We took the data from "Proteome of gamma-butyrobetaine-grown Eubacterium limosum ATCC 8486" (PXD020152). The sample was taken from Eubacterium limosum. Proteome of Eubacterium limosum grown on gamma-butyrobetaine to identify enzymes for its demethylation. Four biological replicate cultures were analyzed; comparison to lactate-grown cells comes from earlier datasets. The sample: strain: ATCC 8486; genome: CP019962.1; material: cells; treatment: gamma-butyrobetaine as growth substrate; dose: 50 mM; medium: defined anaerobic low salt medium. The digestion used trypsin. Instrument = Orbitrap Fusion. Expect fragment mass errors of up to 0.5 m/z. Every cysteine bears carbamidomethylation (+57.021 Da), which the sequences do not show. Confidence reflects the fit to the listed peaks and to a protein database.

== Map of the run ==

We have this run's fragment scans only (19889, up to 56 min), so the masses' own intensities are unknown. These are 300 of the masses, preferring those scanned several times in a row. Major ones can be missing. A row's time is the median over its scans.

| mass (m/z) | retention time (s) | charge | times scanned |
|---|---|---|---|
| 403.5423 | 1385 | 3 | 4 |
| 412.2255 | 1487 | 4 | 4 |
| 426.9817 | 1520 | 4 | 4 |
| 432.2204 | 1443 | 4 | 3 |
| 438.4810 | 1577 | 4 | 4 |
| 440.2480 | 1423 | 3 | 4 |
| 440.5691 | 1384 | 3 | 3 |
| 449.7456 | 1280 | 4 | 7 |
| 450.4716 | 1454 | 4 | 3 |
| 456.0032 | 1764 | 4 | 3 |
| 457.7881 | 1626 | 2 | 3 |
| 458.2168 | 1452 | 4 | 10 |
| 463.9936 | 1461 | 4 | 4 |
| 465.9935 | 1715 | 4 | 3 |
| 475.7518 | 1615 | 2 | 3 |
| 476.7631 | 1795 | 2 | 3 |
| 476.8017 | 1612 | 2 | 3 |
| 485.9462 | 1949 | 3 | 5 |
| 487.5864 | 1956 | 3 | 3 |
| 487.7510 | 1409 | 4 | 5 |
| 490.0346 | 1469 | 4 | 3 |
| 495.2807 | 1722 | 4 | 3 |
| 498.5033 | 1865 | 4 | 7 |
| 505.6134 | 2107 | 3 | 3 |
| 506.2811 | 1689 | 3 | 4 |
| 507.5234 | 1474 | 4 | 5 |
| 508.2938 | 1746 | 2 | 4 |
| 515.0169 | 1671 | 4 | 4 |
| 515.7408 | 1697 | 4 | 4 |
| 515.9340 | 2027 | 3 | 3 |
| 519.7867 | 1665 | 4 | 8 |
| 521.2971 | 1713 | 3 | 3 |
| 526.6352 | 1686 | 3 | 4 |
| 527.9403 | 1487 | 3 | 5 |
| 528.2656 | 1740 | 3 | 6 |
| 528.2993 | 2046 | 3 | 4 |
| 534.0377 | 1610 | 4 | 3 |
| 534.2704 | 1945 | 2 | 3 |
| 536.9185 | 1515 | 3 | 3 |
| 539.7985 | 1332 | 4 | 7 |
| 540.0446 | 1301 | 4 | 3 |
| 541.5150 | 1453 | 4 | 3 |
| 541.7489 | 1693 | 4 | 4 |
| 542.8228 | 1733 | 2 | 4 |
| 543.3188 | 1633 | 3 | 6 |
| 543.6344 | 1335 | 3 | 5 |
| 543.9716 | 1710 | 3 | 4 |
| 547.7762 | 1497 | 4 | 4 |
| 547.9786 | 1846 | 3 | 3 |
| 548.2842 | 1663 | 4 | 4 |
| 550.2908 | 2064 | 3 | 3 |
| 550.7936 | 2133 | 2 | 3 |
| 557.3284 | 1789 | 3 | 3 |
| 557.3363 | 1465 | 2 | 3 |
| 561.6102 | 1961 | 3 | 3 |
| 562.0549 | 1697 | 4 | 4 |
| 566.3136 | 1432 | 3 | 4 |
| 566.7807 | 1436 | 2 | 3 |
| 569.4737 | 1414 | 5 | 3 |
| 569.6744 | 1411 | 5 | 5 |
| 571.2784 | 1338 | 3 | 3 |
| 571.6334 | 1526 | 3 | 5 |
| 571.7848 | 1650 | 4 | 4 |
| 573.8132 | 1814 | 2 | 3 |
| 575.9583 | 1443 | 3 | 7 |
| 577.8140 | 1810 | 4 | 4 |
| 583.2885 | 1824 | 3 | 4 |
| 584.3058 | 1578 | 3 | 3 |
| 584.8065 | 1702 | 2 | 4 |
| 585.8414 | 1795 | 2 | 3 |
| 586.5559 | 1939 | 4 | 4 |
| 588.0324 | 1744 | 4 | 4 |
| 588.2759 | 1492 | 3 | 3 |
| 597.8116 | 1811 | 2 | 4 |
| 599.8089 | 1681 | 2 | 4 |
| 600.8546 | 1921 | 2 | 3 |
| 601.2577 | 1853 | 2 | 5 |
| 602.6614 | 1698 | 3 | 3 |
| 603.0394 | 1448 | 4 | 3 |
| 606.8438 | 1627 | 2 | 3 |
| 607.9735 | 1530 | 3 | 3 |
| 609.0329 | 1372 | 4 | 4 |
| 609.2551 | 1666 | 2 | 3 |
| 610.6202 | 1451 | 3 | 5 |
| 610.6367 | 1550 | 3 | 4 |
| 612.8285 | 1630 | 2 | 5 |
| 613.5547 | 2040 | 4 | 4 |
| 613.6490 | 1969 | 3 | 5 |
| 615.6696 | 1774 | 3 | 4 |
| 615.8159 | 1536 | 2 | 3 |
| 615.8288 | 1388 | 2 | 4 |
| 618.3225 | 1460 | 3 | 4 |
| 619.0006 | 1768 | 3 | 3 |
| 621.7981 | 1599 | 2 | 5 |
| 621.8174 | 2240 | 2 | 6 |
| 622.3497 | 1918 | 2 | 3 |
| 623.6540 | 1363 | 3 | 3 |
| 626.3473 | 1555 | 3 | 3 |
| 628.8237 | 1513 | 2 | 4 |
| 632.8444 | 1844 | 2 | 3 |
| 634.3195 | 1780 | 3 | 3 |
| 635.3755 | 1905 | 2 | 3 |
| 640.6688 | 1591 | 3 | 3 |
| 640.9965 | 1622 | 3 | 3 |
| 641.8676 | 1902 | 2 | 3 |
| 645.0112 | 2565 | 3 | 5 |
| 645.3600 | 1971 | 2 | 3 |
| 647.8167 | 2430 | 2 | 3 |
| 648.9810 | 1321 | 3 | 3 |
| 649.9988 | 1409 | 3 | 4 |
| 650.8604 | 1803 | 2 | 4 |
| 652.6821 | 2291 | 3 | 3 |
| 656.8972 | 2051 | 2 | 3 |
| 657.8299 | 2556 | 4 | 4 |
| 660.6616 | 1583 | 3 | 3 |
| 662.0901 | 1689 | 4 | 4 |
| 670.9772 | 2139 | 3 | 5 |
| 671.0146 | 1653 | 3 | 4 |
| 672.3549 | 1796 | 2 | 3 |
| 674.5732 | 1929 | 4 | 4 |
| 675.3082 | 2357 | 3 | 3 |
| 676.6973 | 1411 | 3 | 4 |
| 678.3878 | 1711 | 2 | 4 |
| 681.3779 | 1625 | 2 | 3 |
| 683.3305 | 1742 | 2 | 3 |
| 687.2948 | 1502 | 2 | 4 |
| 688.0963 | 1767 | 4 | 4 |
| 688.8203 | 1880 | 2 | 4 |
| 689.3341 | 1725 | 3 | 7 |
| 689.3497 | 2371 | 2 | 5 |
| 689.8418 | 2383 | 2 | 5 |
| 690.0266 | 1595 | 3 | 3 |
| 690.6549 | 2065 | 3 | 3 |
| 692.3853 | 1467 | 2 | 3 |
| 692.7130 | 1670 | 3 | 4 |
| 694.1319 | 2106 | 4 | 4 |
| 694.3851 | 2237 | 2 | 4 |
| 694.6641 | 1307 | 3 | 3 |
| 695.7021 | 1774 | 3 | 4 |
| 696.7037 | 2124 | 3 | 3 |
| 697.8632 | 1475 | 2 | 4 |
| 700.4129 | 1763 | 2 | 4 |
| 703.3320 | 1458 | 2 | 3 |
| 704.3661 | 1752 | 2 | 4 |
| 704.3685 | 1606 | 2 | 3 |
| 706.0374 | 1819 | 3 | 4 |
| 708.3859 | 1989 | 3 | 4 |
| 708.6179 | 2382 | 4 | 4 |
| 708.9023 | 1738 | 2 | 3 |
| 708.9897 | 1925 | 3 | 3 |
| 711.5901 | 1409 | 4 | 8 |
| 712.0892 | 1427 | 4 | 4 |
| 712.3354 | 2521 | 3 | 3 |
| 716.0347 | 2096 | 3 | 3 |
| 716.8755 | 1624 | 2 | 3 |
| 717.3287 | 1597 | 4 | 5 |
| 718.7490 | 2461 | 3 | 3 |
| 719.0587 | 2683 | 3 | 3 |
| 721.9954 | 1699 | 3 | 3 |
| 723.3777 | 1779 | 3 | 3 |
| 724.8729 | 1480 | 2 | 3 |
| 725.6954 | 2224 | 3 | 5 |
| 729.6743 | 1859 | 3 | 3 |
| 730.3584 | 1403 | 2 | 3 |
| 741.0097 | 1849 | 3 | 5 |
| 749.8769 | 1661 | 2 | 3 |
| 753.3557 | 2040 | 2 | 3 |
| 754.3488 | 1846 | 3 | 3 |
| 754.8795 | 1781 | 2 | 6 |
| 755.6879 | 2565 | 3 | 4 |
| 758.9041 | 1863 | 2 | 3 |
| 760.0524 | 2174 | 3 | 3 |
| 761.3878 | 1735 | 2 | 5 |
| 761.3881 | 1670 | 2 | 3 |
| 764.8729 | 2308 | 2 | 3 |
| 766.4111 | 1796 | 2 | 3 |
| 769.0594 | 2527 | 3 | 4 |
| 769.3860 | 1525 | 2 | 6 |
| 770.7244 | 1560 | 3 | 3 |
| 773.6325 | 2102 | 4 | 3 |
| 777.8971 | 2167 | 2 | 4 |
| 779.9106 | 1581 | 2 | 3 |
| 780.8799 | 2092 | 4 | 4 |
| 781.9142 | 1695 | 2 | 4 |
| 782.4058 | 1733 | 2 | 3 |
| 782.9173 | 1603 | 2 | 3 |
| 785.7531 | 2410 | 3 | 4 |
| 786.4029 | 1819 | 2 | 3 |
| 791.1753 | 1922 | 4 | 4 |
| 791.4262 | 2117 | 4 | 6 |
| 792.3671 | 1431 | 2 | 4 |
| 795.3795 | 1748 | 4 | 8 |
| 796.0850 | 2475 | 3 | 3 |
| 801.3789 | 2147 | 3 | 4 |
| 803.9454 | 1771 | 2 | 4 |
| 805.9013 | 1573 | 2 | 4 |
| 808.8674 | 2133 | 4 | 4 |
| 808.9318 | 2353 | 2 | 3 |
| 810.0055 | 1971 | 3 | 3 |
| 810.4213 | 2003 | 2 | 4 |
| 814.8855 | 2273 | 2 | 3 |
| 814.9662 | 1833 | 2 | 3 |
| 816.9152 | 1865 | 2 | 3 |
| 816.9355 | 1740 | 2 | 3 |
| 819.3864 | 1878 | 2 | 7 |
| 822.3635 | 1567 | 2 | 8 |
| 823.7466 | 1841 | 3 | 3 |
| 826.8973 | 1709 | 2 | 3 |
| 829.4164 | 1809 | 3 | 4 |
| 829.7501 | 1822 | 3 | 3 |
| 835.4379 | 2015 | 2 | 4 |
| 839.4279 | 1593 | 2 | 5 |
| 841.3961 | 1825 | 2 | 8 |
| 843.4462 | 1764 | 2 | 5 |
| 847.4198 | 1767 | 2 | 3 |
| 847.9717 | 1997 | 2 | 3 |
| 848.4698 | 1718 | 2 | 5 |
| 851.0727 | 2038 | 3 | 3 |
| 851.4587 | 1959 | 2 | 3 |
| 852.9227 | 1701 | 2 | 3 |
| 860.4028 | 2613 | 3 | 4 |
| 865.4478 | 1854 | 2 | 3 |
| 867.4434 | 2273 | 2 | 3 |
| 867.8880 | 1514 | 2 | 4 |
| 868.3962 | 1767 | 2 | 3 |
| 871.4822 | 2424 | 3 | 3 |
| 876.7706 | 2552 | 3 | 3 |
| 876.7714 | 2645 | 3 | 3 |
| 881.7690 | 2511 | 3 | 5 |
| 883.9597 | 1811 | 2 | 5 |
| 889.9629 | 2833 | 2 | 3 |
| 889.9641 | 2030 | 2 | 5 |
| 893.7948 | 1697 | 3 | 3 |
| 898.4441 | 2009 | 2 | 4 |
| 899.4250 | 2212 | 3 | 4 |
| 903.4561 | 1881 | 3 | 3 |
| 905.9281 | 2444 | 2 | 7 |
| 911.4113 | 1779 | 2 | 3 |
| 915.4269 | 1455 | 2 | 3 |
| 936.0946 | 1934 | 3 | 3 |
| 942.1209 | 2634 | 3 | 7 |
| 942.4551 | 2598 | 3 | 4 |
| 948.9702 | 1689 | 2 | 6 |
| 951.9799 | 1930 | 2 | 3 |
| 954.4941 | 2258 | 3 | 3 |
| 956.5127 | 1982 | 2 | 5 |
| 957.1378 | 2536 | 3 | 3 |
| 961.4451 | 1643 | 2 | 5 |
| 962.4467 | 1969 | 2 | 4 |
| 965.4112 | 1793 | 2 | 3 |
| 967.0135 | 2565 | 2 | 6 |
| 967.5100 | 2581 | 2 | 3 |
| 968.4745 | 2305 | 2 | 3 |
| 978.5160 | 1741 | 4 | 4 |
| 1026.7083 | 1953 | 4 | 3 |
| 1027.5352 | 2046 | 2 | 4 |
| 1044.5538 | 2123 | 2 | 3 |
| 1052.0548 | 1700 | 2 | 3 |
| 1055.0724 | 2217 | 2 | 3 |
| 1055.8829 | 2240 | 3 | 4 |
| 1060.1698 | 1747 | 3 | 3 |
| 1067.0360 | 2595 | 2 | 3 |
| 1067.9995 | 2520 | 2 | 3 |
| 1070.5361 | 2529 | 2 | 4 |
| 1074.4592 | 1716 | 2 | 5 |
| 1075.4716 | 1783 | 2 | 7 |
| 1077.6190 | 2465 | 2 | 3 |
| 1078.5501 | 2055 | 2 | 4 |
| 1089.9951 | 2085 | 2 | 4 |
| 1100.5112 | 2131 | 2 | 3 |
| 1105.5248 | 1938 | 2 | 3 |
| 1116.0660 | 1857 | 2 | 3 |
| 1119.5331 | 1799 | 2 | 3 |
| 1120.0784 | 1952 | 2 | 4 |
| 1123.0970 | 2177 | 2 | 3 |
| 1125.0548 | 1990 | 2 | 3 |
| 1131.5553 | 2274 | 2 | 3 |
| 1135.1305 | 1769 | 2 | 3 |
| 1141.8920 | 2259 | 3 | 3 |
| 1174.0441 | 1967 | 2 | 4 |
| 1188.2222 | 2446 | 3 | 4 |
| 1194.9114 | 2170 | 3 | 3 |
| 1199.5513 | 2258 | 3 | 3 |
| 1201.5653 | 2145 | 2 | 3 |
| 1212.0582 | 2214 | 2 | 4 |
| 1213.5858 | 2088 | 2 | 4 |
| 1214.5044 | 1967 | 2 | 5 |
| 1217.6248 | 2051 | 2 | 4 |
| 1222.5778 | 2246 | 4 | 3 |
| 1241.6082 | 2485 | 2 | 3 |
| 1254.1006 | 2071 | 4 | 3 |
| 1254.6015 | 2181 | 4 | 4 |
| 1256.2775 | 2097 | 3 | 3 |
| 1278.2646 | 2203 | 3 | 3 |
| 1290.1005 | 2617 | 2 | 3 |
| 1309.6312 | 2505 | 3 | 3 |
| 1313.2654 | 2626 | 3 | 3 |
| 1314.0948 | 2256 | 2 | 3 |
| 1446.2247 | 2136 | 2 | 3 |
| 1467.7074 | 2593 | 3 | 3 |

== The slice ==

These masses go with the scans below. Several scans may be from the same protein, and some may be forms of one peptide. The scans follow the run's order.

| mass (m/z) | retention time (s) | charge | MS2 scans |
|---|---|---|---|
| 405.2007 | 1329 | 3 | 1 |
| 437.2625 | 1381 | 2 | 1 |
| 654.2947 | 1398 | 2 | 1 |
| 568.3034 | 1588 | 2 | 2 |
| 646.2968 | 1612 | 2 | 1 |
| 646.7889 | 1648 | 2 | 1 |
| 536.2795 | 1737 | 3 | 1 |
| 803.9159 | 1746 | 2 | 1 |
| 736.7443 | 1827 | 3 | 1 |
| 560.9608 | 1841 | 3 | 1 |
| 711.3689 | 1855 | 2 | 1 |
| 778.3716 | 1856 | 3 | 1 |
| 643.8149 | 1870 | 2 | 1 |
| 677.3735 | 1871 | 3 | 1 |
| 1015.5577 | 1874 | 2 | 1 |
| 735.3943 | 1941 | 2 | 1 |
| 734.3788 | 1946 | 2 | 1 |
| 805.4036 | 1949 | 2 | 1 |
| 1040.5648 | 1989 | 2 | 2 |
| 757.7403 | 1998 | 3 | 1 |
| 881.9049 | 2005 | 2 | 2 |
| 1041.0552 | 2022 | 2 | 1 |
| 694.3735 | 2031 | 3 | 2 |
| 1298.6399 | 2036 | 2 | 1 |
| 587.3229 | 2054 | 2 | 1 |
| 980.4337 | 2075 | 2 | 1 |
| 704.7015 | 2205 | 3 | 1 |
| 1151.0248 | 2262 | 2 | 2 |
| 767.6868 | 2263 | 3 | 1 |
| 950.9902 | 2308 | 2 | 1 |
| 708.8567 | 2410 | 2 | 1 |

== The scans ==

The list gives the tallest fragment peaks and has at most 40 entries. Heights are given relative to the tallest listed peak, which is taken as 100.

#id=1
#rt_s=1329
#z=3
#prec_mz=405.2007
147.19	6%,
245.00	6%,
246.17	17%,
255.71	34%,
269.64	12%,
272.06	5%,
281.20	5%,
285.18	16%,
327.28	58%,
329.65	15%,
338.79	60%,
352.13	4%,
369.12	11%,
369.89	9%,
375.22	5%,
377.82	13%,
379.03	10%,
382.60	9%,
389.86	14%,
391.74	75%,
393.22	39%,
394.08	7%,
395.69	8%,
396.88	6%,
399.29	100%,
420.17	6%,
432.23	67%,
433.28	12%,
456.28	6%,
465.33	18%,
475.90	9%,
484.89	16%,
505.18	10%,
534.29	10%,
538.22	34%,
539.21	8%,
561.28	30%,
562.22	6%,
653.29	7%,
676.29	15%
Candidates, best first:
1) FHPGVDEGEVK (0.99)
Peak identities:
ion	m/z
y1	147.19
y2	246.17
b5++	269.64
y5++	281.20
b2	285.18
b6++	327.28
y6-H2O++	329.65
y6++	338.79
y3	375.22
b7++	391.74
prec-H2O+++	399.29
b8++	420.17
y4	432.23
y4 13C	433.28
y9-H2O++	456.28
y9++	465.33
b9-H2O++	475.90
b9++	484.89
b5	538.22
b5 13C	539.21
y5	561.28
y5 13C	562.22
b6	653.29
y6	676.29

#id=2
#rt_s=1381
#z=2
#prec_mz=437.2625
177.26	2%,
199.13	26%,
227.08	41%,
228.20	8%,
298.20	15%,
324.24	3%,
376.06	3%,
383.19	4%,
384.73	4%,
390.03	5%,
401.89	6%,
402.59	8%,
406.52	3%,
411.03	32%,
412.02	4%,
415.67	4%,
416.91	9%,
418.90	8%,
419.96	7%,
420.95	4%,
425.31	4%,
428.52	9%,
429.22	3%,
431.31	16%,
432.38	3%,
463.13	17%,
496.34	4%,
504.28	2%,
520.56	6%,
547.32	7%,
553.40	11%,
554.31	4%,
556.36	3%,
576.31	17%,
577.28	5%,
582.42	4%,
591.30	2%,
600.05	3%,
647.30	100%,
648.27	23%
Candidates, best first:
1) IIAISNSR (0.99)
Peak identities:
ion	m/z
a2	199.13
b2	227.08
b3	298.20
y3	376.06
prec-H2O++	428.52
y4	463.13
y5	576.31
y5 13C	577.28
y6	647.30
y6 13C	648.27

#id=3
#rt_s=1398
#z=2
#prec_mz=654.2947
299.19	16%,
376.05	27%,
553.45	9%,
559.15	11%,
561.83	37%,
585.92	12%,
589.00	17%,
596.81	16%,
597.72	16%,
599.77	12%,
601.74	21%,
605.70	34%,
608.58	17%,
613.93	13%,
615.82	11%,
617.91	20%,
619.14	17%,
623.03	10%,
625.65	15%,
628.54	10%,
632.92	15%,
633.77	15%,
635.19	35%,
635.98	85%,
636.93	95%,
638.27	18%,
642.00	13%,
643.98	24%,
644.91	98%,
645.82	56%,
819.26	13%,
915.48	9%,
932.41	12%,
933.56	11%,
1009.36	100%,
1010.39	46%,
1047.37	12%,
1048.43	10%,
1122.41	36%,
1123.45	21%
Candidates, best first:
1) NAIDEM[Oxidation]ELDNK (0.99)
Peak identities:
ion	m/z
b3	299.19
y3	376.05
y9++	561.83
prec-H2O++	644.91
b7	819.26
b8	932.41
y8	1009.36
y8 13C	1010.39
b9	1047.37
b9 13C	1048.43
y9	1122.41
y9 13C	1123.45

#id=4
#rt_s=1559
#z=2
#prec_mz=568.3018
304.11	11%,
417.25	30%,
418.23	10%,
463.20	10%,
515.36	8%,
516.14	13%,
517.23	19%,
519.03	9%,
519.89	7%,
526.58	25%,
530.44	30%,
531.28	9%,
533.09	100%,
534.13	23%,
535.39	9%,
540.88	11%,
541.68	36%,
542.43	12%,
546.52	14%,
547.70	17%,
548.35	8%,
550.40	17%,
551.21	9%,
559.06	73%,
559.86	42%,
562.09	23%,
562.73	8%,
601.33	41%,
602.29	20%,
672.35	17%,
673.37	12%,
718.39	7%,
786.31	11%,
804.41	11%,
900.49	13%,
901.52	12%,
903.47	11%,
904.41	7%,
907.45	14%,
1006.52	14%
Candidates, best first: unidentified

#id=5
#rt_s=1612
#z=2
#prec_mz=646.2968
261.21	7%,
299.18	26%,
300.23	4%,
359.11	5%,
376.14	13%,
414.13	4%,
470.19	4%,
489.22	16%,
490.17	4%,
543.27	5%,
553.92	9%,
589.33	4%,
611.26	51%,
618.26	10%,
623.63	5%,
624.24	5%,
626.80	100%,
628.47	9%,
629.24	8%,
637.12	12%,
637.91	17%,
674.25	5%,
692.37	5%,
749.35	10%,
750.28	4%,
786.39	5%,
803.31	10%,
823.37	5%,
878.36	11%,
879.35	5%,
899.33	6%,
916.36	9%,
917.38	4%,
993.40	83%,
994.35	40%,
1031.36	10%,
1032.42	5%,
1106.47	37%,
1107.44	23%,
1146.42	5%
Against scan 3, the neutral mass is about 16.00 Da lighter. Shared peaks include that scan's b3 and y3. Moved by the same mass: that scan's b7 to 803.31, b8 to 916.36, b9 to 1031.36, y8 to 993.40, y9 to 1106.47.
Candidates, best first:
1) NAIDEMELDNK (0.99)
Peak identities:
ion	m/z
y2	261.21
b3	299.18
y3-NH3	359.11
y3	376.14
b4	414.13
y4	489.22
y4 13C	490.17
b5	543.27
y9++	553.92
y10++	589.33
y5	618.26
prec-H2O++	637.12
b6	674.25
y6	749.35
y6 13C	750.28
b7-NH3	786.39
b7	803.31
y7	878.36
y7 13C	879.35
b8-NH3	899.33
b8	916.36
b8 13C	917.38
y8	993.40
y8 13C	994.35
b9	1031.36
b9 13C	1032.42
y9	1106.47
y9 13C	1107.44

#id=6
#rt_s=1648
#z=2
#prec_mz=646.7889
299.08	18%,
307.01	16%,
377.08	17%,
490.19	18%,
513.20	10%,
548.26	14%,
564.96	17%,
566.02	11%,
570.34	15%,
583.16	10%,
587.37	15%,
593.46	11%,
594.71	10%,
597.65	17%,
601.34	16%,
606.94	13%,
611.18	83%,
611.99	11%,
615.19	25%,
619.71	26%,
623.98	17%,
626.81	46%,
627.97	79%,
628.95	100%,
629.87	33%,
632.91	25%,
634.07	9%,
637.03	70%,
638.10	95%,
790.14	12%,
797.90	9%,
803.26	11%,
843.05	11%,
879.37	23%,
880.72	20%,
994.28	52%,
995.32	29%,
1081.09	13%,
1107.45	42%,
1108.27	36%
Relative to scan 3, this peptide measures about 15.01 Da lighter. Shared peaks include that scan's b3. Moved by the same mass: scan 3's y8 to 994.28, y9 to 1107.45.
Candidates, best first:
1) NAIDEMELDN[Deamidated]K (0.95)
Peak identities:
ion	m/z
b3	299.08
y3	377.08
y4	490.19
prec-H2O++	638.10
b7	803.26
y7	879.37
y8	994.28
y8 13C	995.32
y9	1107.45
y9 13C	1108.27

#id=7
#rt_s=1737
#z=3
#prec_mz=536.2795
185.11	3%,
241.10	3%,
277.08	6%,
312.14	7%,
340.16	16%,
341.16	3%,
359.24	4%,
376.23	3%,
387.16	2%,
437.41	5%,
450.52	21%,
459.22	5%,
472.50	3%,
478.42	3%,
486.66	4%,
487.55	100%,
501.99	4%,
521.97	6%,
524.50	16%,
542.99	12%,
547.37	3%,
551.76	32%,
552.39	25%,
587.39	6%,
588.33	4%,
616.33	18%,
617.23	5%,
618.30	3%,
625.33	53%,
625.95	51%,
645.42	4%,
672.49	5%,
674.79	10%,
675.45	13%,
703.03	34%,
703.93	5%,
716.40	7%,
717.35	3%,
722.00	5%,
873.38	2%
Candidates, best first:
1) EEVFEKEEDLIVK (0.99)
Peak identities:
ion	m/z
b2-H2O	241.10
b3-H2O	340.16
y3	359.24
y11+++	450.52
y4	472.50
y8++	487.55
y9-H2O++	542.99
y9++	551.76
y5	587.39
y11++	674.79
y6	716.40
y6 13C	717.35
b7-H2O	873.38

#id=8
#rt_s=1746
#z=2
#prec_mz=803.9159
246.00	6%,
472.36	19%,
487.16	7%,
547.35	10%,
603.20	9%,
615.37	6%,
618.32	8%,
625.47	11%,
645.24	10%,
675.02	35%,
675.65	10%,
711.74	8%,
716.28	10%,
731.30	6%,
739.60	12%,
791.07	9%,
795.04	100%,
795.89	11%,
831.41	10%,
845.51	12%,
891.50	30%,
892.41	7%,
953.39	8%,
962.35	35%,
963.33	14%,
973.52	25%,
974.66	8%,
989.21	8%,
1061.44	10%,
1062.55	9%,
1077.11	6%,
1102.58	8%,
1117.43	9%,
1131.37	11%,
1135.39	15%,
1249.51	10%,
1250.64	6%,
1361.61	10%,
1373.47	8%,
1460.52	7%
Same neutral mass as scan 7, at another charge and at about the same time. The peaks in common include that scan's y4, y6 and y11++.
Candidates, best first:
1) EEVFEKEEDLIVK (0.99)
Peak identities:
ion	m/z
y2	246.00
y4	472.36
b4-H2O	487.16
y10++	625.47
y11++	675.02
y6	716.28
y12++	739.60
prec-H2O++	795.04
y7	845.51
b7	891.50
b7 13C	892.41
y8	973.52
y8 13C	974.66
y9	1102.58
b9-H2O	1117.43
b9	1135.39
y10	1249.51
y10 13C	1250.64
b11	1361.61

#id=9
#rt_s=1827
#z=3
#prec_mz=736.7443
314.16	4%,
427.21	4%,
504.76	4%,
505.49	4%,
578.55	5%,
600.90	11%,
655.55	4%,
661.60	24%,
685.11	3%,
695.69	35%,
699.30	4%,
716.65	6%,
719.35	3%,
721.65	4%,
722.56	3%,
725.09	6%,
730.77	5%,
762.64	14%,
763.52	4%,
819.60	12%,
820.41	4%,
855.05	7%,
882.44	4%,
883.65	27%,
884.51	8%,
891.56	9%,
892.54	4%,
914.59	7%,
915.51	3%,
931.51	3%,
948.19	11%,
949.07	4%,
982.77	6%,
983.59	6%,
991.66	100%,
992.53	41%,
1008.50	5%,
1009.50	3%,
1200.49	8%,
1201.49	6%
Candidates, best first:
1) IISEGANGPLTPEADEILIKK (0.90)
Peak identities:
ion	m/z
b3	314.16
y10++	578.55
y19+++	661.60
y14++	762.64
y15++	819.60
y17++	883.65
y18++	948.19
y19++	991.66

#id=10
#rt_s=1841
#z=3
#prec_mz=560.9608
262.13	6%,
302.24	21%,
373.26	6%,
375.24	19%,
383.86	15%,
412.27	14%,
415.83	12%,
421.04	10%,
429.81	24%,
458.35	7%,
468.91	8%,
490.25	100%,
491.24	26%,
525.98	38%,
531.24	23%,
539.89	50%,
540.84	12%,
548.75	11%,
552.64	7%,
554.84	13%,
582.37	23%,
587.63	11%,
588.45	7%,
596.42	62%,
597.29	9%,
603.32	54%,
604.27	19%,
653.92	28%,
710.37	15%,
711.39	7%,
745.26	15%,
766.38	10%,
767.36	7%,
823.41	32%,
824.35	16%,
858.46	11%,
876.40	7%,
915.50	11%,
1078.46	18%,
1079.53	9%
Candidates, best first:
1) MKIENELGYIDISR (0.99)
Peak identities:
ion	m/z
y2	262.13
y5++	302.24
y3	375.24
y6++	383.86
y7++	412.27
b7++	429.81
b8++	458.35
y8++	468.91
y4	490.25
y4 13C	491.24
b9-NH3++ or b9-H2O++	531.24
b9++	539.89
b10++	596.42
y5	603.32
y5 13C	604.27
b11++	653.92
b12++	710.37
b6	745.26
y6	766.38
y7	823.41
y7 13C	824.35
b7	858.46
b8	915.50
b9	1078.46
b9 13C	1079.53

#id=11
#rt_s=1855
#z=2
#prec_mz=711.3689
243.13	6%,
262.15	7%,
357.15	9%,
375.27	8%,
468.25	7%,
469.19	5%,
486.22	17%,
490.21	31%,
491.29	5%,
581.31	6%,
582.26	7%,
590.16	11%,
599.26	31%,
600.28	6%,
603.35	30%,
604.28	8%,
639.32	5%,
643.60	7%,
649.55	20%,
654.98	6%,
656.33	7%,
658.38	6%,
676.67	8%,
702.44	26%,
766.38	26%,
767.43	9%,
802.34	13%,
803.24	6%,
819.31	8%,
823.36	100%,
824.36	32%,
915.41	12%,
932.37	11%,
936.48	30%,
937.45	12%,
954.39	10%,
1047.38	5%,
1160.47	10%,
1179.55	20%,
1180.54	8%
Against scan 10, the neutral mass is about 259.14 Da lighter. The peaks in common include scan 10's y2, y3, y4, y5, y6 and y7. Moved by the same mass: that scan's b6 to 486.22 (b4 here), b7 to 599.26 (b5 here), b8 to 656.33 (b6 here), b9 to 819.31 (b7 here).
Candidates, best first:
1) IENELGYIDISR (0.99)
Peak identities:
ion	m/z
b2	243.13
y2	262.15
b3	357.15
y3	375.27
b4-H2O	468.25
b4	486.22
y4	490.21
y4 13C	491.29
b5-NH3	582.26
y10++	590.16
b5	599.26
b5 13C	600.28
y5	603.35
y5 13C	604.28
b6-NH3	639.32
y11++	654.98
b6	656.33
prec-H2O++	702.44
y6	766.38
y6 13C	767.43
b7-NH3	802.34
b7-NH3 13C	803.24
b7	819.31
y7	823.36
y7 13C	824.36
b8-NH3	915.41
b8	932.37
y8	936.48
y8 13C	937.45
b9	1047.38
b10	1160.47
y10	1179.55
y10 13C	1180.54

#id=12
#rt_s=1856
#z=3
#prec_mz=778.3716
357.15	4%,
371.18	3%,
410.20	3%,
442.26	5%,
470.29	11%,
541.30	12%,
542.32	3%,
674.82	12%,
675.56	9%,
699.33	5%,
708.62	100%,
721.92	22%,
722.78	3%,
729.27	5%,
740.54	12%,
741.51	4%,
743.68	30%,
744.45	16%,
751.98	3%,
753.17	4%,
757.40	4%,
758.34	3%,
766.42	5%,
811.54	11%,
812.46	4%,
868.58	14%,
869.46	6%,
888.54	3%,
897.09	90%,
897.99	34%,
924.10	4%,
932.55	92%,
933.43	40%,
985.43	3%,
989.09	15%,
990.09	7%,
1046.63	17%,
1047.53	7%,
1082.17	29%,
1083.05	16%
Candidates, best first:
1) AVADIAGNAAMGCYGLVGMAHQR (0.90)
Peak identities:
ion	m/z
b4	357.15
a5	442.26
b5	470.29
b6	541.30
b6 13C	542.32
y12++	674.82
y6	699.33
y21+++	721.92
y13++	740.54
b9-NH3	766.42
y15++	811.54
y16++	868.58
y17++	897.09
y18++	932.55
b11	985.43
y19++	989.09
y20++	1046.63
y21++	1082.17

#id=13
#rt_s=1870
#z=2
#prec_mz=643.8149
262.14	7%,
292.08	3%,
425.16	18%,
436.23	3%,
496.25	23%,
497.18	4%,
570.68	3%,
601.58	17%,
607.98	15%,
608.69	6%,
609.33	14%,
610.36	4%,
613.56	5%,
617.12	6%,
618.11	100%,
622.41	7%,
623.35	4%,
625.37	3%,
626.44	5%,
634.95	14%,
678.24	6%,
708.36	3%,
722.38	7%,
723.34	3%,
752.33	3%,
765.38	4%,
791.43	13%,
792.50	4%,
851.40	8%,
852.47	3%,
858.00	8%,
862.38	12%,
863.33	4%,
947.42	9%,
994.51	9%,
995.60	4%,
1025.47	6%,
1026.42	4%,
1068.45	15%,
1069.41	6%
Candidates, best first:
1) AFGCELLAYSR (0.99)
Peak identities:
ion	m/z
y2	262.14
y3	425.16
b4	436.23
y4	496.25
y4 13C	497.18
y5	609.33
y5 13C	610.36
prec-H2O++	634.95
b6	678.24
y6	722.38
y6 13C	723.34
b7	791.43
b7 13C	792.50
y7	851.40
y7 13C	852.47
b8	862.38
b8 13C	863.33
y8-NH3	994.51
y8-NH3 13C	995.60
b9	1025.47
b9 13C	1026.42
y9	1068.45
y9 13C	1069.41

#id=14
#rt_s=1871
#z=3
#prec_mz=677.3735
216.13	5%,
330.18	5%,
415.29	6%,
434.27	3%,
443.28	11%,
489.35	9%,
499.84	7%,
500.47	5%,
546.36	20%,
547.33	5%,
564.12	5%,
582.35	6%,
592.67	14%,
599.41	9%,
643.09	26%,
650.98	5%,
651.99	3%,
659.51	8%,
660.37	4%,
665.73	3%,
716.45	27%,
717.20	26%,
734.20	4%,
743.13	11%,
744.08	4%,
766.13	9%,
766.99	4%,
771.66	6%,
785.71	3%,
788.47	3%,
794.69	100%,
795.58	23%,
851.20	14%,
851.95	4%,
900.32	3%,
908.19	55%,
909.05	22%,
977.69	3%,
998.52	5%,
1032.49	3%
Candidates, best first:
1) SQNIGVFTGKPLELGGSLGR (0.99)
Peak identities:
ion	m/z
b2	216.13
b3	330.18
b4	443.28
y5	489.35
y10++	499.84
y6	546.36
y6 13C	547.33
y11++	564.12
b6-NH3	582.35
y12++	592.67
b6	599.41
y13++	643.09
y7	659.51
y7 13C	660.37
y14++	716.45
b14++	743.13
y15++	766.13
b15++	771.66
y8	788.47
y16++	794.69
y17++	851.20
b18++	900.32
y18++	908.19
y10	998.52
b10	1032.49

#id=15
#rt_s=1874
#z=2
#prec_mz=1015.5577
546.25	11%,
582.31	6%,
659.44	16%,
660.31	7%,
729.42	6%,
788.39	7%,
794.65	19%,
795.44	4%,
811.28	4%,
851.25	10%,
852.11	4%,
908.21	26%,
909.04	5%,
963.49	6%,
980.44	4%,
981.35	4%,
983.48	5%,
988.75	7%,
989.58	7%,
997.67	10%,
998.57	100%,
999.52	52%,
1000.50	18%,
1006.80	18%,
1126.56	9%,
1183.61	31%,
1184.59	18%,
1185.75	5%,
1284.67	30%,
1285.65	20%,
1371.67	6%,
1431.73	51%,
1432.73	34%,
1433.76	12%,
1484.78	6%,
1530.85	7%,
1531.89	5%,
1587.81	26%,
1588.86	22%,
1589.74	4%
Same neutral mass as scan 14, at another charge and at about the same time. Shared peaks include that scan's y6, y7, y8, y10, y16++, y17++ and y18++.
Candidates, best first:
1) SQNIGVFTGKPLELGGSLGR (0.99)
Peak identities:
ion	m/z
y6	546.25
b6-NH3	582.31
y7	659.44
y7 13C	660.31
b7-NH3	729.42
y8	788.39
y16++	794.65
y17++	851.25
y18++	908.21
y10-H2O	980.44
y10	998.57
y10 13C	999.52
prec-H2O++	1006.80
y11	1126.56
y12	1183.61
y12 13C	1184.59
y13	1284.67
y13 13C	1285.65
b13	1371.67
y14	1431.73
y14 13C	1432.73
b14	1484.78
y15	1530.85
y15 13C	1531.89
y16	1587.81
y16 13C	1588.86

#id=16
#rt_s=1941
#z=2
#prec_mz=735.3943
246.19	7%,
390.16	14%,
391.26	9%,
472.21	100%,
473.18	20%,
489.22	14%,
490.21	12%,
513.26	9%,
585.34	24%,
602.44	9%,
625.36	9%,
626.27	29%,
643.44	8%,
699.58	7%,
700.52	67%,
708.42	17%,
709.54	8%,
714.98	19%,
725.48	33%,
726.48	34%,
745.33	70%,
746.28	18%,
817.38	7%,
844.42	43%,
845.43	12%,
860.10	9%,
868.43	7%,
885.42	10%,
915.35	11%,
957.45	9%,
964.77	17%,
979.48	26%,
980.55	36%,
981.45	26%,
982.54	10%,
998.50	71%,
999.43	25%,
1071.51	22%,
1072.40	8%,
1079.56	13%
Candidates, best first:
1) ALDVNLVCIPEAR (0.99)
Peak identities:
ion	m/z
y2	246.19
y4	472.21
y4 13C	473.18
b5	513.26
y5	585.34
b6	626.27
y11++	643.44
b7-NH3	708.42
b7-NH3 13C	709.54
b7	725.48
prec-H2O++	726.48
y6	745.33
y6 13C	746.28
y7	844.42
y7 13C	845.43
b8-NH3	868.43
b8	885.42
y8	957.45
b9-H2O	980.55
b9	998.50
b9 13C	999.43
y9	1071.51
y9 13C	1072.40

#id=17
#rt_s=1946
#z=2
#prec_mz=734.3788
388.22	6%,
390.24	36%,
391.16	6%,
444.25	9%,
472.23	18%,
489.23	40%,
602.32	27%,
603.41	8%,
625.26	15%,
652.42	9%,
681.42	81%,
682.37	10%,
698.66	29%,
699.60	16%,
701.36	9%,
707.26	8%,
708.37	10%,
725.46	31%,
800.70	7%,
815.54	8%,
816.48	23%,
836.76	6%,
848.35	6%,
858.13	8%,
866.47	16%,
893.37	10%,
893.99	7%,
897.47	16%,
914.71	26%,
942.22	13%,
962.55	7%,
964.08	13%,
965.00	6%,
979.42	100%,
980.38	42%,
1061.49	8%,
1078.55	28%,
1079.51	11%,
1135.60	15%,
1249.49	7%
Candidates, best first:
1) AFNGVYDVLVNEK (0.99)
Peak identities:
ion	m/z
y3 or b4	390.24
b5-NH3 or y4-NH3	472.23
y4 or b5	489.23
y5	602.32
y5 13C	603.41
y11++	625.26
b6	652.42
y6	701.36
prec-H2O++	725.46
y7	816.48
b8-H2O	848.35
b8	866.47
y8	979.42
y8 13C	980.38
y9 or b10	1078.55
y10	1135.60
y11	1249.49

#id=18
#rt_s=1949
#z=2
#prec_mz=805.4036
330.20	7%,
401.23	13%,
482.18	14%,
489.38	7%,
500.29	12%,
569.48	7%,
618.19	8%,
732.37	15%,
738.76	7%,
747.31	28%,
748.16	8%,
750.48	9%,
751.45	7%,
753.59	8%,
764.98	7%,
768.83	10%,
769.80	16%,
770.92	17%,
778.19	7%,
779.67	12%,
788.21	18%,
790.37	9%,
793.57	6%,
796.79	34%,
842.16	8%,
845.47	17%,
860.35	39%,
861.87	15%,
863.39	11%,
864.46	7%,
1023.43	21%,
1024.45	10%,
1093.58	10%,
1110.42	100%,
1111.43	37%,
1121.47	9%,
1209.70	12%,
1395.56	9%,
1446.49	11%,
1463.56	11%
Candidates, best first:
1) TLDAVSYIEENDIK (0.99)
Peak identities:
ion	m/z
b3	330.20
b4	401.23
b5-H2O	482.18
y4	489.38
b5	500.29
b6-H2O	569.48
y5	618.19
b7-H2O	732.37
y6	747.31
y6 13C	748.16
b7	750.48
b8-H2O	845.47
y7	860.35
b8	863.39
b8 13C	864.46
y8	1023.43
y8 13C	1024.45
a10 or y9-NH3	1093.58
y9	1110.42
y9 13C	1111.43
b10	1121.47
y10	1209.70
y12	1395.56
b13-NH3	1446.49
b13	1463.56

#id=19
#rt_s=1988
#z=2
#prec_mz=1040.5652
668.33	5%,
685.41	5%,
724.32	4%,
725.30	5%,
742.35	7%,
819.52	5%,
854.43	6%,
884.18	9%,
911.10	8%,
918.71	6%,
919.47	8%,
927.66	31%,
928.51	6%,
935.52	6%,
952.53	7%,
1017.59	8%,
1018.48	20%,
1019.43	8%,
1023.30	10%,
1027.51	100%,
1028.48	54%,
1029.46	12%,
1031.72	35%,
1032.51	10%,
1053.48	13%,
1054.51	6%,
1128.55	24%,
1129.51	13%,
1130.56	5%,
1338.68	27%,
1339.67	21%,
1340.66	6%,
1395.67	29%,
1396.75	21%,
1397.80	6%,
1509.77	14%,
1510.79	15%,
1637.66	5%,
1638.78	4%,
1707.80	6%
Against scan 9, this peptide measures about 128.10 Da lighter. Shifted by that mass, divided by the ion's charge: scan 9's y17++ to 819.52 (y16++ here), y18++ to 884.18 (y17++ here), y19++ to 927.66 (y18++ here).
Candidates, best first:
1) IISEGANGPLTPEADEILIK (0.90)
Peak identities:
ion	m/z
b7-NH3	668.33
b7	685.41
b8-H2O	724.32
b8-NH3	725.30
b8	742.35
y16++	819.52
y17++	884.18
y18++	927.66
b10-NH3	935.52
b10	952.53
y9	1027.51
y9 13C	1028.48
prec-H2O++	1031.72
b11	1053.48
b11 13C	1054.51
y10	1128.55
y10 13C	1129.51
y12	1338.68
y12 13C	1339.67
y13	1395.67
y13 13C	1396.75
y14	1509.77
y14 13C	1510.79
b17	1707.80

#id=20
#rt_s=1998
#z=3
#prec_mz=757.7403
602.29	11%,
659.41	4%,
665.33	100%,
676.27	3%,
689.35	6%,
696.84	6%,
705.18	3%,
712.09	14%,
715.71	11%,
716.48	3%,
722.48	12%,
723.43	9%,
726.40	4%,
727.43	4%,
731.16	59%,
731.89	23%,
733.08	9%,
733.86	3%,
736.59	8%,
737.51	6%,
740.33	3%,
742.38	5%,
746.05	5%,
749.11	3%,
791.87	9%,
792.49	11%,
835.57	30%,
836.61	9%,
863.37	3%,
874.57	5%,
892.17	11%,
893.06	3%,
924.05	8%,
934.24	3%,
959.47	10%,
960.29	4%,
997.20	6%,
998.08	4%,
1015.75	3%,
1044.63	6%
Candidates, best first:
1) DYPLLSAPNTVLTPHVAYATK (0.60)
2) anything else (0.40)
Peak identities:
ion	m/z
b5	602.29
y19+++	665.33
b6	689.35
y15++	791.87
y16++	835.57
y17++	892.17
y19++	997.20

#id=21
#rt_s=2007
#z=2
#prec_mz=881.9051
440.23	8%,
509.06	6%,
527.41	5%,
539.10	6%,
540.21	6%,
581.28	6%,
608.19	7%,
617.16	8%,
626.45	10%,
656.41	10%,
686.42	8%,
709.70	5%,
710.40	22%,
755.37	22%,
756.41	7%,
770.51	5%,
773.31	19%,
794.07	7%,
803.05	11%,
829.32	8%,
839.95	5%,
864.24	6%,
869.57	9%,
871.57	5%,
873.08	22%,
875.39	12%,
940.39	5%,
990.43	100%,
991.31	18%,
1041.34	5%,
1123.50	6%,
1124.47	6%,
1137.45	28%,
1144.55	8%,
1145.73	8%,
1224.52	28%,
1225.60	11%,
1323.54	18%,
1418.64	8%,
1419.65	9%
Candidates, best first:
1) FYEVSFPVQMDDGTK (0.90)
Peak identities:
ion	m/z
b3	440.23
b4	539.10
b5-H2O	608.19
b6-H2O	755.37
b6-H2O 13C	756.41
b6	773.31
prec-H2O++	873.08
y8-H2O	875.39
y9	990.43
y9 13C	991.31
y10	1137.45
y11	1224.52
y11 13C	1225.60
y12	1323.54

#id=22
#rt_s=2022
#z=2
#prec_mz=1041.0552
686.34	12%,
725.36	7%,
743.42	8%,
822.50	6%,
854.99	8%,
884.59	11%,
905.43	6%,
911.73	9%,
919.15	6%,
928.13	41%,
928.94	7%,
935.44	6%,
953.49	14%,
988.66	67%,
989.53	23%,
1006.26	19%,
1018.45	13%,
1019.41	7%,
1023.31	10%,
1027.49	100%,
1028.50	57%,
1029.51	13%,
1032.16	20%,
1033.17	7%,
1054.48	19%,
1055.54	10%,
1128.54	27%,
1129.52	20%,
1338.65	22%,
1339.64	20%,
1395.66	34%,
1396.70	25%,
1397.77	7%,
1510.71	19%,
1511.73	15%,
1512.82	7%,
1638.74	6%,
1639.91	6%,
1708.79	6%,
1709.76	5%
Against scan 19, the neutral mass is about 0.98 Da heavier. The peaks in common include that scan's y9, y10, y12, y13, y17++ and y18++.
Candidates, best first:
1) IISEGAN[Deamidated]GPLTPEADEILIK (0.90)
Peak identities:
ion	m/z
b7	686.34
b8-H2O	725.36
b8	743.42
b9-H2O	822.50
y17++	884.59
y18-H2O++	919.15
y18++	928.13
b10-H2O	935.44
b10	953.49
y9	1027.49
y9 13C	1028.50
prec-H2O++	1032.16
b11	1054.48
b11 13C	1055.54
y10	1128.54
y10 13C	1129.52
y12	1338.65
y12 13C	1339.64
y13	1395.66
y13 13C	1396.70
y14	1510.71
y14 13C	1511.73
y16	1638.74
y16 13C	1639.91
b17	1708.79
b17 13C	1709.76

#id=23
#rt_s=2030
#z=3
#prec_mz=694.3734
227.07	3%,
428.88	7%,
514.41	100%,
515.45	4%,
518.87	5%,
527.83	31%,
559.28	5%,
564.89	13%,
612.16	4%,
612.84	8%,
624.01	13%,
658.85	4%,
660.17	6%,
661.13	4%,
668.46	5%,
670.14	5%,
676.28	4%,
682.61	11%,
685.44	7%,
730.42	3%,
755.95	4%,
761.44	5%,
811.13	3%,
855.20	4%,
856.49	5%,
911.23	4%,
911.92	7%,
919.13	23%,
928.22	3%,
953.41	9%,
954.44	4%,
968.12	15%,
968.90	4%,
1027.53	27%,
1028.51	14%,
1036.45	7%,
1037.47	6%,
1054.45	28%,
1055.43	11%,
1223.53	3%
Same neutral mass as scan 22, in a different charge state and at about the same time. Shared peaks include that scan's b10, b11, y9 and y18++.
Candidates, best first:
1) IISEGAN[Deamidated]GPLTPEADEILIK (0.60)
2) anything else (0.40)
Peak identities:
ion	m/z
b2	227.07
y9++	514.41
b11-H2O++	518.87
b11++	527.83
y10++	564.89
y12++	670.14
b14++	676.28
y6	730.42
y14++	755.95
y18-H2O++	919.13
y18++	928.22
b10	953.41
b10 13C	954.44
b19++	968.12
y9	1027.53
y9 13C	1028.51
b11-H2O	1036.45
b11	1054.45
b11 13C	1055.43

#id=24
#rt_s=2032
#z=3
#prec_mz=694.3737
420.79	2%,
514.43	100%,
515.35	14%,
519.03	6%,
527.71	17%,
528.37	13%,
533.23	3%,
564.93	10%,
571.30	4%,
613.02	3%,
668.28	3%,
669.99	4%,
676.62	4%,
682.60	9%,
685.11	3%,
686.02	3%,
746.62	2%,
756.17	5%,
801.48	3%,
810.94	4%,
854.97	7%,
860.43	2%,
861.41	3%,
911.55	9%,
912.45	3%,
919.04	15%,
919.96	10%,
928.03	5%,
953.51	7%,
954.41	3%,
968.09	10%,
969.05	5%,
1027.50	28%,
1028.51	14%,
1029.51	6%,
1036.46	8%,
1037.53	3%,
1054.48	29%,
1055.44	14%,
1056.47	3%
The same neutral mass as scan 22, at another charge and at about the same time. The peaks in common include scan 22's b10, b11, y9 and y18++.
Candidates, best first:
1) IISEGAN[Deamidated]GPLTPEADEILIK (0.85)
2) anything else (0.15)
Peak identities:
ion	m/z
y9++	514.43
b11++	527.71
y10++	564.93
b6	571.30
b7-H2O	668.28
y12++	669.99
y14++	756.17
y7	801.48
b17++	854.97
b18++	911.55
y18-H2O++	919.04
y18++	928.03
b10	953.51
b10 13C	954.41
b19++	968.09
y9	1027.50
y9 13C	1028.51
b11-H2O	1036.46
b11	1054.48
b11 13C	1055.44

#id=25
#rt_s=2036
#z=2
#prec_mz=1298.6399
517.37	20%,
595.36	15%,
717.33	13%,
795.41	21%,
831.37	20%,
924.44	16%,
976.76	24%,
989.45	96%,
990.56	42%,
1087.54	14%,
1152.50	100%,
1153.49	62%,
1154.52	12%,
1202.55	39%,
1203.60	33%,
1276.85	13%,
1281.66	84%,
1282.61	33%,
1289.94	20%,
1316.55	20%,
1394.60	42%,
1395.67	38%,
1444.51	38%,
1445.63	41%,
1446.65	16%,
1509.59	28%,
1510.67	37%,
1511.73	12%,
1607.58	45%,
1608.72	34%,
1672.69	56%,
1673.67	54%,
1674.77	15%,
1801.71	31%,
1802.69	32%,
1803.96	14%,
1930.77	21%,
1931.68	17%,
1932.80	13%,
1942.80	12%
Candidates, best first:
1) LPGEVVAEEYDLEYGTNTVEIQK (0.99)
Peak identities:
ion	m/z
y4	517.37
b6	595.36
y6	717.33
b8	795.41
y7	831.37
b9	924.44
y9	989.45
y9 13C	990.56
b10	1087.54
y10	1152.50
y10 13C	1153.49
b11	1202.55
b11 13C	1203.60
y11	1281.66
y11 13C	1282.61
y12	1394.60
y12 13C	1395.67
b13	1444.51
b13 13C	1445.63
y13	1509.59
b14	1607.58
b14 13C	1608.72
y14	1672.69
y14 13C	1673.67
y15	1801.71
y15 13C	1802.69
y16	1930.77
y16 13C	1931.68

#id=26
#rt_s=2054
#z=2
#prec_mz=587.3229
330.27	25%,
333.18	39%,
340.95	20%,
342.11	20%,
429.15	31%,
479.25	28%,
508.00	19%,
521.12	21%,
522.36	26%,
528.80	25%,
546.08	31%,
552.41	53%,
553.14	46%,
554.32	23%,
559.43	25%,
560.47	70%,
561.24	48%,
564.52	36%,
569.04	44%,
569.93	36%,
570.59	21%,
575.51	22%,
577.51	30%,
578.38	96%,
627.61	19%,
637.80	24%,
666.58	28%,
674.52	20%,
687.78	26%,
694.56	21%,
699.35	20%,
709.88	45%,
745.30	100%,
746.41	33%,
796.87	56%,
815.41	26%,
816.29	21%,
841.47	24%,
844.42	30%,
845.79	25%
Candidates, best first:
1) DTLVAEVLGEK (0.99)
Peak identities:
ion	m/z
y3	333.18
b4	429.15
y9++	479.25
prec-H2O++	578.38
y7	745.30
y7 13C	746.41
b8	841.47
y8	844.42

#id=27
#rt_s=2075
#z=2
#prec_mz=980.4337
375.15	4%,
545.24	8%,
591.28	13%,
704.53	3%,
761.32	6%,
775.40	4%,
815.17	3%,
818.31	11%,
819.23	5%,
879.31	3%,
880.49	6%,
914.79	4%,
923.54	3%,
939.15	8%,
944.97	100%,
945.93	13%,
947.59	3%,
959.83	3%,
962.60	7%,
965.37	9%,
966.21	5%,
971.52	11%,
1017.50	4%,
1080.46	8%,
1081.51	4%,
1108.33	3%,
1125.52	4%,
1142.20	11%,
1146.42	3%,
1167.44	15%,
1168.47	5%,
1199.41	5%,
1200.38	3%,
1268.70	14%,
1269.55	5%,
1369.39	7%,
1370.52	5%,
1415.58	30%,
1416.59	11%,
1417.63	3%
Candidates, best first:
1) DSENVFTSDFGGLTDEAR (0.99)
Peak identities:
ion	m/z
y3	375.15
b5	545.24
y5	591.28
y7	761.32
b7-H2O	775.40
y8	818.31
y8 13C	819.23
y16++	879.31
y9	965.37
y9 13C	966.21
prec-H2O++	971.52
y10	1080.46
y10 13C	1081.51
b10-NH3	1125.52
y11	1167.44
y11 13C	1168.47
b11	1199.41
b11 13C	1200.38
y12	1268.70
y12 13C	1269.55
b13	1369.39
b13 13C	1370.52
y13	1415.58
y13 13C	1416.59

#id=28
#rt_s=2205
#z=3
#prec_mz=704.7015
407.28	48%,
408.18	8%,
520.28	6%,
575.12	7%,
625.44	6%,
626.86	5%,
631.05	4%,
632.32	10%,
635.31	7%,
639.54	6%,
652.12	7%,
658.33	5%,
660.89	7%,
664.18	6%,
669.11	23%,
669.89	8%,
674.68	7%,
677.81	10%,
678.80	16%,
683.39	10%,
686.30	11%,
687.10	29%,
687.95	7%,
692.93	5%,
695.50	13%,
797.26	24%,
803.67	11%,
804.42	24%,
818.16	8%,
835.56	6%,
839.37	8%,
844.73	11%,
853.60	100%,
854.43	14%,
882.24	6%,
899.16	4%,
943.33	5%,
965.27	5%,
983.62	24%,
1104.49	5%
Candidates, best first:
1) TAHLEAVAEILEEADIPYK (0.90)
Peak identities:
ion	m/z
y3	407.28
y3 13C	408.18
y4	520.28
b11++	575.12
y5	635.31
b12++	639.54
y12-H2O++	687.10
b15++	797.26
y7	835.56
b16-H2O++	844.73
b16++	853.60
b18++	983.62

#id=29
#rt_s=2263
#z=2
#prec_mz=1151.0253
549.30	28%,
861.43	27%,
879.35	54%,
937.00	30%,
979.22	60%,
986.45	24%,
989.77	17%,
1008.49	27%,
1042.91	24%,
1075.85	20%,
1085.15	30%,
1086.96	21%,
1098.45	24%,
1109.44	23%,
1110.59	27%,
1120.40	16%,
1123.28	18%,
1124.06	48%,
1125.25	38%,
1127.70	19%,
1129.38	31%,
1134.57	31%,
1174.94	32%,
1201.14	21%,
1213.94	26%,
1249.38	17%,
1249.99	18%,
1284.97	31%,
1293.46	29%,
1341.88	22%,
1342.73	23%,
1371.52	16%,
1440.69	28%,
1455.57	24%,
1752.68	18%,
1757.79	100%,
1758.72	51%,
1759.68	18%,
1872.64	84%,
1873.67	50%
Candidates, best first:
1) DTLVDPSDSTDFFAQIASEDK (0.90)
Peak identities:
ion	m/z
y5	549.30
y8	861.43
y16++	879.35
y17++	937.00
y18++	986.45
y9	1008.49
y19++	1042.91
b12	1293.46
y12	1371.52
b13 or y13-H2O	1440.69
b16	1752.68
y16	1757.79
y16 13C	1758.72
y17	1872.64
y17 13C	1873.67

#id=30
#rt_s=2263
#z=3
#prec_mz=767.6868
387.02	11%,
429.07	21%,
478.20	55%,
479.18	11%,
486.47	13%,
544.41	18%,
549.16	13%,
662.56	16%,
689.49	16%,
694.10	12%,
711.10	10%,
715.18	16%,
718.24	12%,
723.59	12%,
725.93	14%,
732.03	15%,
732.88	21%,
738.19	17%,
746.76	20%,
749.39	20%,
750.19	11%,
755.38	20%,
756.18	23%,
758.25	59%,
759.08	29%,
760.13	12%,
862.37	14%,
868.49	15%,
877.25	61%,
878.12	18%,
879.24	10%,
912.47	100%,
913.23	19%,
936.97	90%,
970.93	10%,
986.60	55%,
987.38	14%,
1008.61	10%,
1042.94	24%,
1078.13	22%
Same neutral mass as scan 29, at another charge and at about the same time. The peaks in common include that scan's y5, y9, y17++, y18++ and y19++.
Candidates, best first:
1) DTLVDPSDSTDFFAQIASEDK (0.90)
Peak identities:
ion	m/z
y4	478.20
y4 13C	479.18
b5	544.41
y5	549.16
y6	662.56
b16++	877.25
b17++	912.47
y17++	936.97
y18++	986.60
y9	1008.61
y19++	1042.94
b20++	1078.13

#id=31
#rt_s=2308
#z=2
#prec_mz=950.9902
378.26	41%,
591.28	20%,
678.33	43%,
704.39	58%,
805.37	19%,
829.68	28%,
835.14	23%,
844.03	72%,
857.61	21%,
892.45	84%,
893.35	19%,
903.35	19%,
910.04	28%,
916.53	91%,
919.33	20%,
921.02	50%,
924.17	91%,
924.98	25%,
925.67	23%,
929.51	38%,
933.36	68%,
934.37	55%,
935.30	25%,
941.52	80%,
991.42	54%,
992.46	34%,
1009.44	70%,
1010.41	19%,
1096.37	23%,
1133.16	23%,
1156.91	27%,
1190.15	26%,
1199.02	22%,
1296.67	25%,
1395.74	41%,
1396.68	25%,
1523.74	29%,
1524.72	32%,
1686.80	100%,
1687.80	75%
Candidates, best first:
1) ENLKDYFVSSLVQYPV (0.99)
Peak identities:
ion	m/z
y3	378.26
y7	805.37
y14++	829.68
b14++	844.03
y8	892.45
prec-H2O++	941.52
y9	991.42
y9 13C	992.46
b8	1009.44
b8 13C	1010.41
b9	1096.37
b11	1296.67
b12	1395.74
b12 13C	1396.68
b13	1523.74
b13 13C	1524.72
b14	1686.80
b14 13C	1687.80

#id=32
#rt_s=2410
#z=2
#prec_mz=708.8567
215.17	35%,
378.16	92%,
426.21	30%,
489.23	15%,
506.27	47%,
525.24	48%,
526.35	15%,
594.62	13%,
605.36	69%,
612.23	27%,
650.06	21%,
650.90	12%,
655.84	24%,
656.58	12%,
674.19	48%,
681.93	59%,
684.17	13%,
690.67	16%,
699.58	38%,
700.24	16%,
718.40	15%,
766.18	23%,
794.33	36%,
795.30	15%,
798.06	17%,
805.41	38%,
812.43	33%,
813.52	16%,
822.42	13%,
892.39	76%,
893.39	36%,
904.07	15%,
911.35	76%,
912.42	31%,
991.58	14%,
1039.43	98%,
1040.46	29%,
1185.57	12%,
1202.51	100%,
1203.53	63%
Against scan 31, the neutral mass is about 484.27 Da lighter. Shared peaks include scan 31's y3, y7, y8 and y9. Moved by the same mass: that scan's b8 to 525.24 (b4 here), b9 to 612.23 (b5 here), b11 to 812.43 (b7 here), b12 to 911.35 (b8 here), b13 to 1039.43 (b9 here).
Candidates, best first:
1) DYFVSSLVQYPV (0.99)
Peak identities:
ion	m/z
y2	215.17
y3	378.16
b3	426.21
y4-NH3	489.23
y4	506.27
b4	525.24
b4 13C	526.35
y5	605.36
b5	612.23
prec-H2O++	699.58
y6	718.40
b7-H2O	794.33
b7-H2O 13C	795.30
y7	805.41
b7	812.43
b7 13C	813.52
y8	892.39
y8 13C	893.39
b8	911.35
b8 13C	912.42
y9	991.58
b9	1039.43
b9 13C	1040.46
b10-NH3	1185.57
b10	1202.51
b10 13C	1203.53

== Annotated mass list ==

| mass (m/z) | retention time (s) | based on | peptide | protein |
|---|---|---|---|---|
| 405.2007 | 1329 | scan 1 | FHPGVDEGEVK | Glutamate dehydrogenase (A0AAC9QVE4) |
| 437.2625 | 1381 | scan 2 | IIAISNSR | Glutamate dehydrogenase (A0AAC9QVE4) |
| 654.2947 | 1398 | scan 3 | NAIDEM[Oxidation]ELDNK | Glutamate dehydrogenase (A0AAC9QVE4) |
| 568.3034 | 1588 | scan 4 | unlabelled | - |
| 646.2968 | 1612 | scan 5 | NAIDEMELDNK | Glutamate dehydrogenase (A0AAC9QVE4) |
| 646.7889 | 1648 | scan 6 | NAIDEMELDN[Deamidated]K | Glutamate dehydrogenase (A0AAC9QVE4) |
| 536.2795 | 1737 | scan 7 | EEVFEKEEDLIVK | Glutamate dehydrogenase (A0AAC9QVE4) |
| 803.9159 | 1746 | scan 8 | EEVFEKEEDLIVK | Glutamate dehydrogenase (A0AAC9QVE4) |
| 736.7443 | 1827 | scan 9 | IISEGANGPLTPEADEILIKK | Glutamate dehydrogenase (A0AAC9QVE4) |
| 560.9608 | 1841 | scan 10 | MKIENELGYIDISR | Alkaline-shock protein (A0AAC9W3B1) |
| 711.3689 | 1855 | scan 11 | IENELGYIDISR | Alkaline-shock protein (A0AAC9W3B1) |
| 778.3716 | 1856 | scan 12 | AVADIAGNAAMGCYGLVGMAHQR | Alkaline-shock protein (A0AAC9W3B1) |
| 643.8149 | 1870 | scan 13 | AFGCELLAYSR | Hydroxyacid dehydrogenase (A0AAC9W3D9) |
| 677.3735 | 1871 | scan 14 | SQNIGVFTGKPLELGGSLGR | Glutamate dehydrogenase (A0AAC9QVE4) |
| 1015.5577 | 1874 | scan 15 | SQNIGVFTGKPLELGGSLGR | Glutamate dehydrogenase (A0AAC9QVE4) |
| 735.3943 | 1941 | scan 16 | ALDVNLVCIPEAR | apt |
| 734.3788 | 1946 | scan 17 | AFNGVYDVLVNEK | Glutamate dehydrogenase (A0AAC9QVE4) |
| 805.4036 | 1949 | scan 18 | TLDAVSYIEENDIK | glnA |
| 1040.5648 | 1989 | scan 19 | IISEGANGPLTPEADEILIK | Glutamate dehydrogenase (A0AAC9QVE4) |
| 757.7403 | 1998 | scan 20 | DYPLLSAPNTVLTPHVAYATK (uncertain) | Hydroxyacid dehydrogenase (A0AAC9W3D9), if the peptide is right |
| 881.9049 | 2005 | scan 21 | FYEVSFPVQMDDGTK | Glutamate dehydrogenase (A0AAC9QVE4) |
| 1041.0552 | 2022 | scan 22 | IISEGAN[Deamidated]GPLTPEADEILIK | Glutamate dehydrogenase (A0AAC9QVE4) |
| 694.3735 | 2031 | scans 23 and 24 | IISEGAN[Deamidated]GPLTPEADEILIK | Glutamate dehydrogenase (A0AAC9QVE4) |
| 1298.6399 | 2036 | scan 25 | LPGEVVAEEYDLEYGTNTVEIQK | apt |
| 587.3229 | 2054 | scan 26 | DTLVAEVLGEK | glnA |
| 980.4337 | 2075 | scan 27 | DSENVFTSDFGGLTDEAR | glnA |
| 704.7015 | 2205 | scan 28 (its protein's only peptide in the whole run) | TAHLEAVAEILEEADIPYK | 2-dehydropantoate 2-reductase (A0ABT5UQP1) (rests on one peptide) |
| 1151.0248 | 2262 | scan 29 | DTLVDPSDSTDFFAQIASEDK | Lysophospholipase (A0ABT5UQI2) |
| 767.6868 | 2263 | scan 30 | DTLVDPSDSTDFFAQIASEDK | Lysophospholipase (A0ABT5UQI2) |
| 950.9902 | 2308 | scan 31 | ENLKDYFVSSLVQYPV | apt |
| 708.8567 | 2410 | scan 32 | DYFVSSLVQYPV | apt |

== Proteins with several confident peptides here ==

- Scans 1, 2, 3, 5, 6, 7, 8, 9, 14, 15, 17, 19, 21, 22 and 24: 9 peptides of Glutamate dehydrogenase (B2M23_12815, A0AAC9QVE4). These scans cover residues 14-24, 37-51, 74-84, 166-185, 236-243, 311-331 and 365-390 of its 416 residues. Scan 23 may belong here too.
- Scans 10, 11 and 12: 3 peptides of Alkaline-shock protein (B2M23_10070, A0AAC9W3B1). These scans cover residues 1-14 and 16-38 of its 115 residues.
- Scans 16, 25, 31 and 32: 4 peptides of Adenine phosphoribosyltransferase (apt, A0AAC9W333). These scans cover residues 46-58, 83-105 and 157-172 of its 172 residues.
- Scans 18, 26 and 27: 3 peptides of Glutamine synthetase (glnA, A0AAC9QT36). These scans cover residues 7-20, 253-270 and 390-400 of its 432 residues.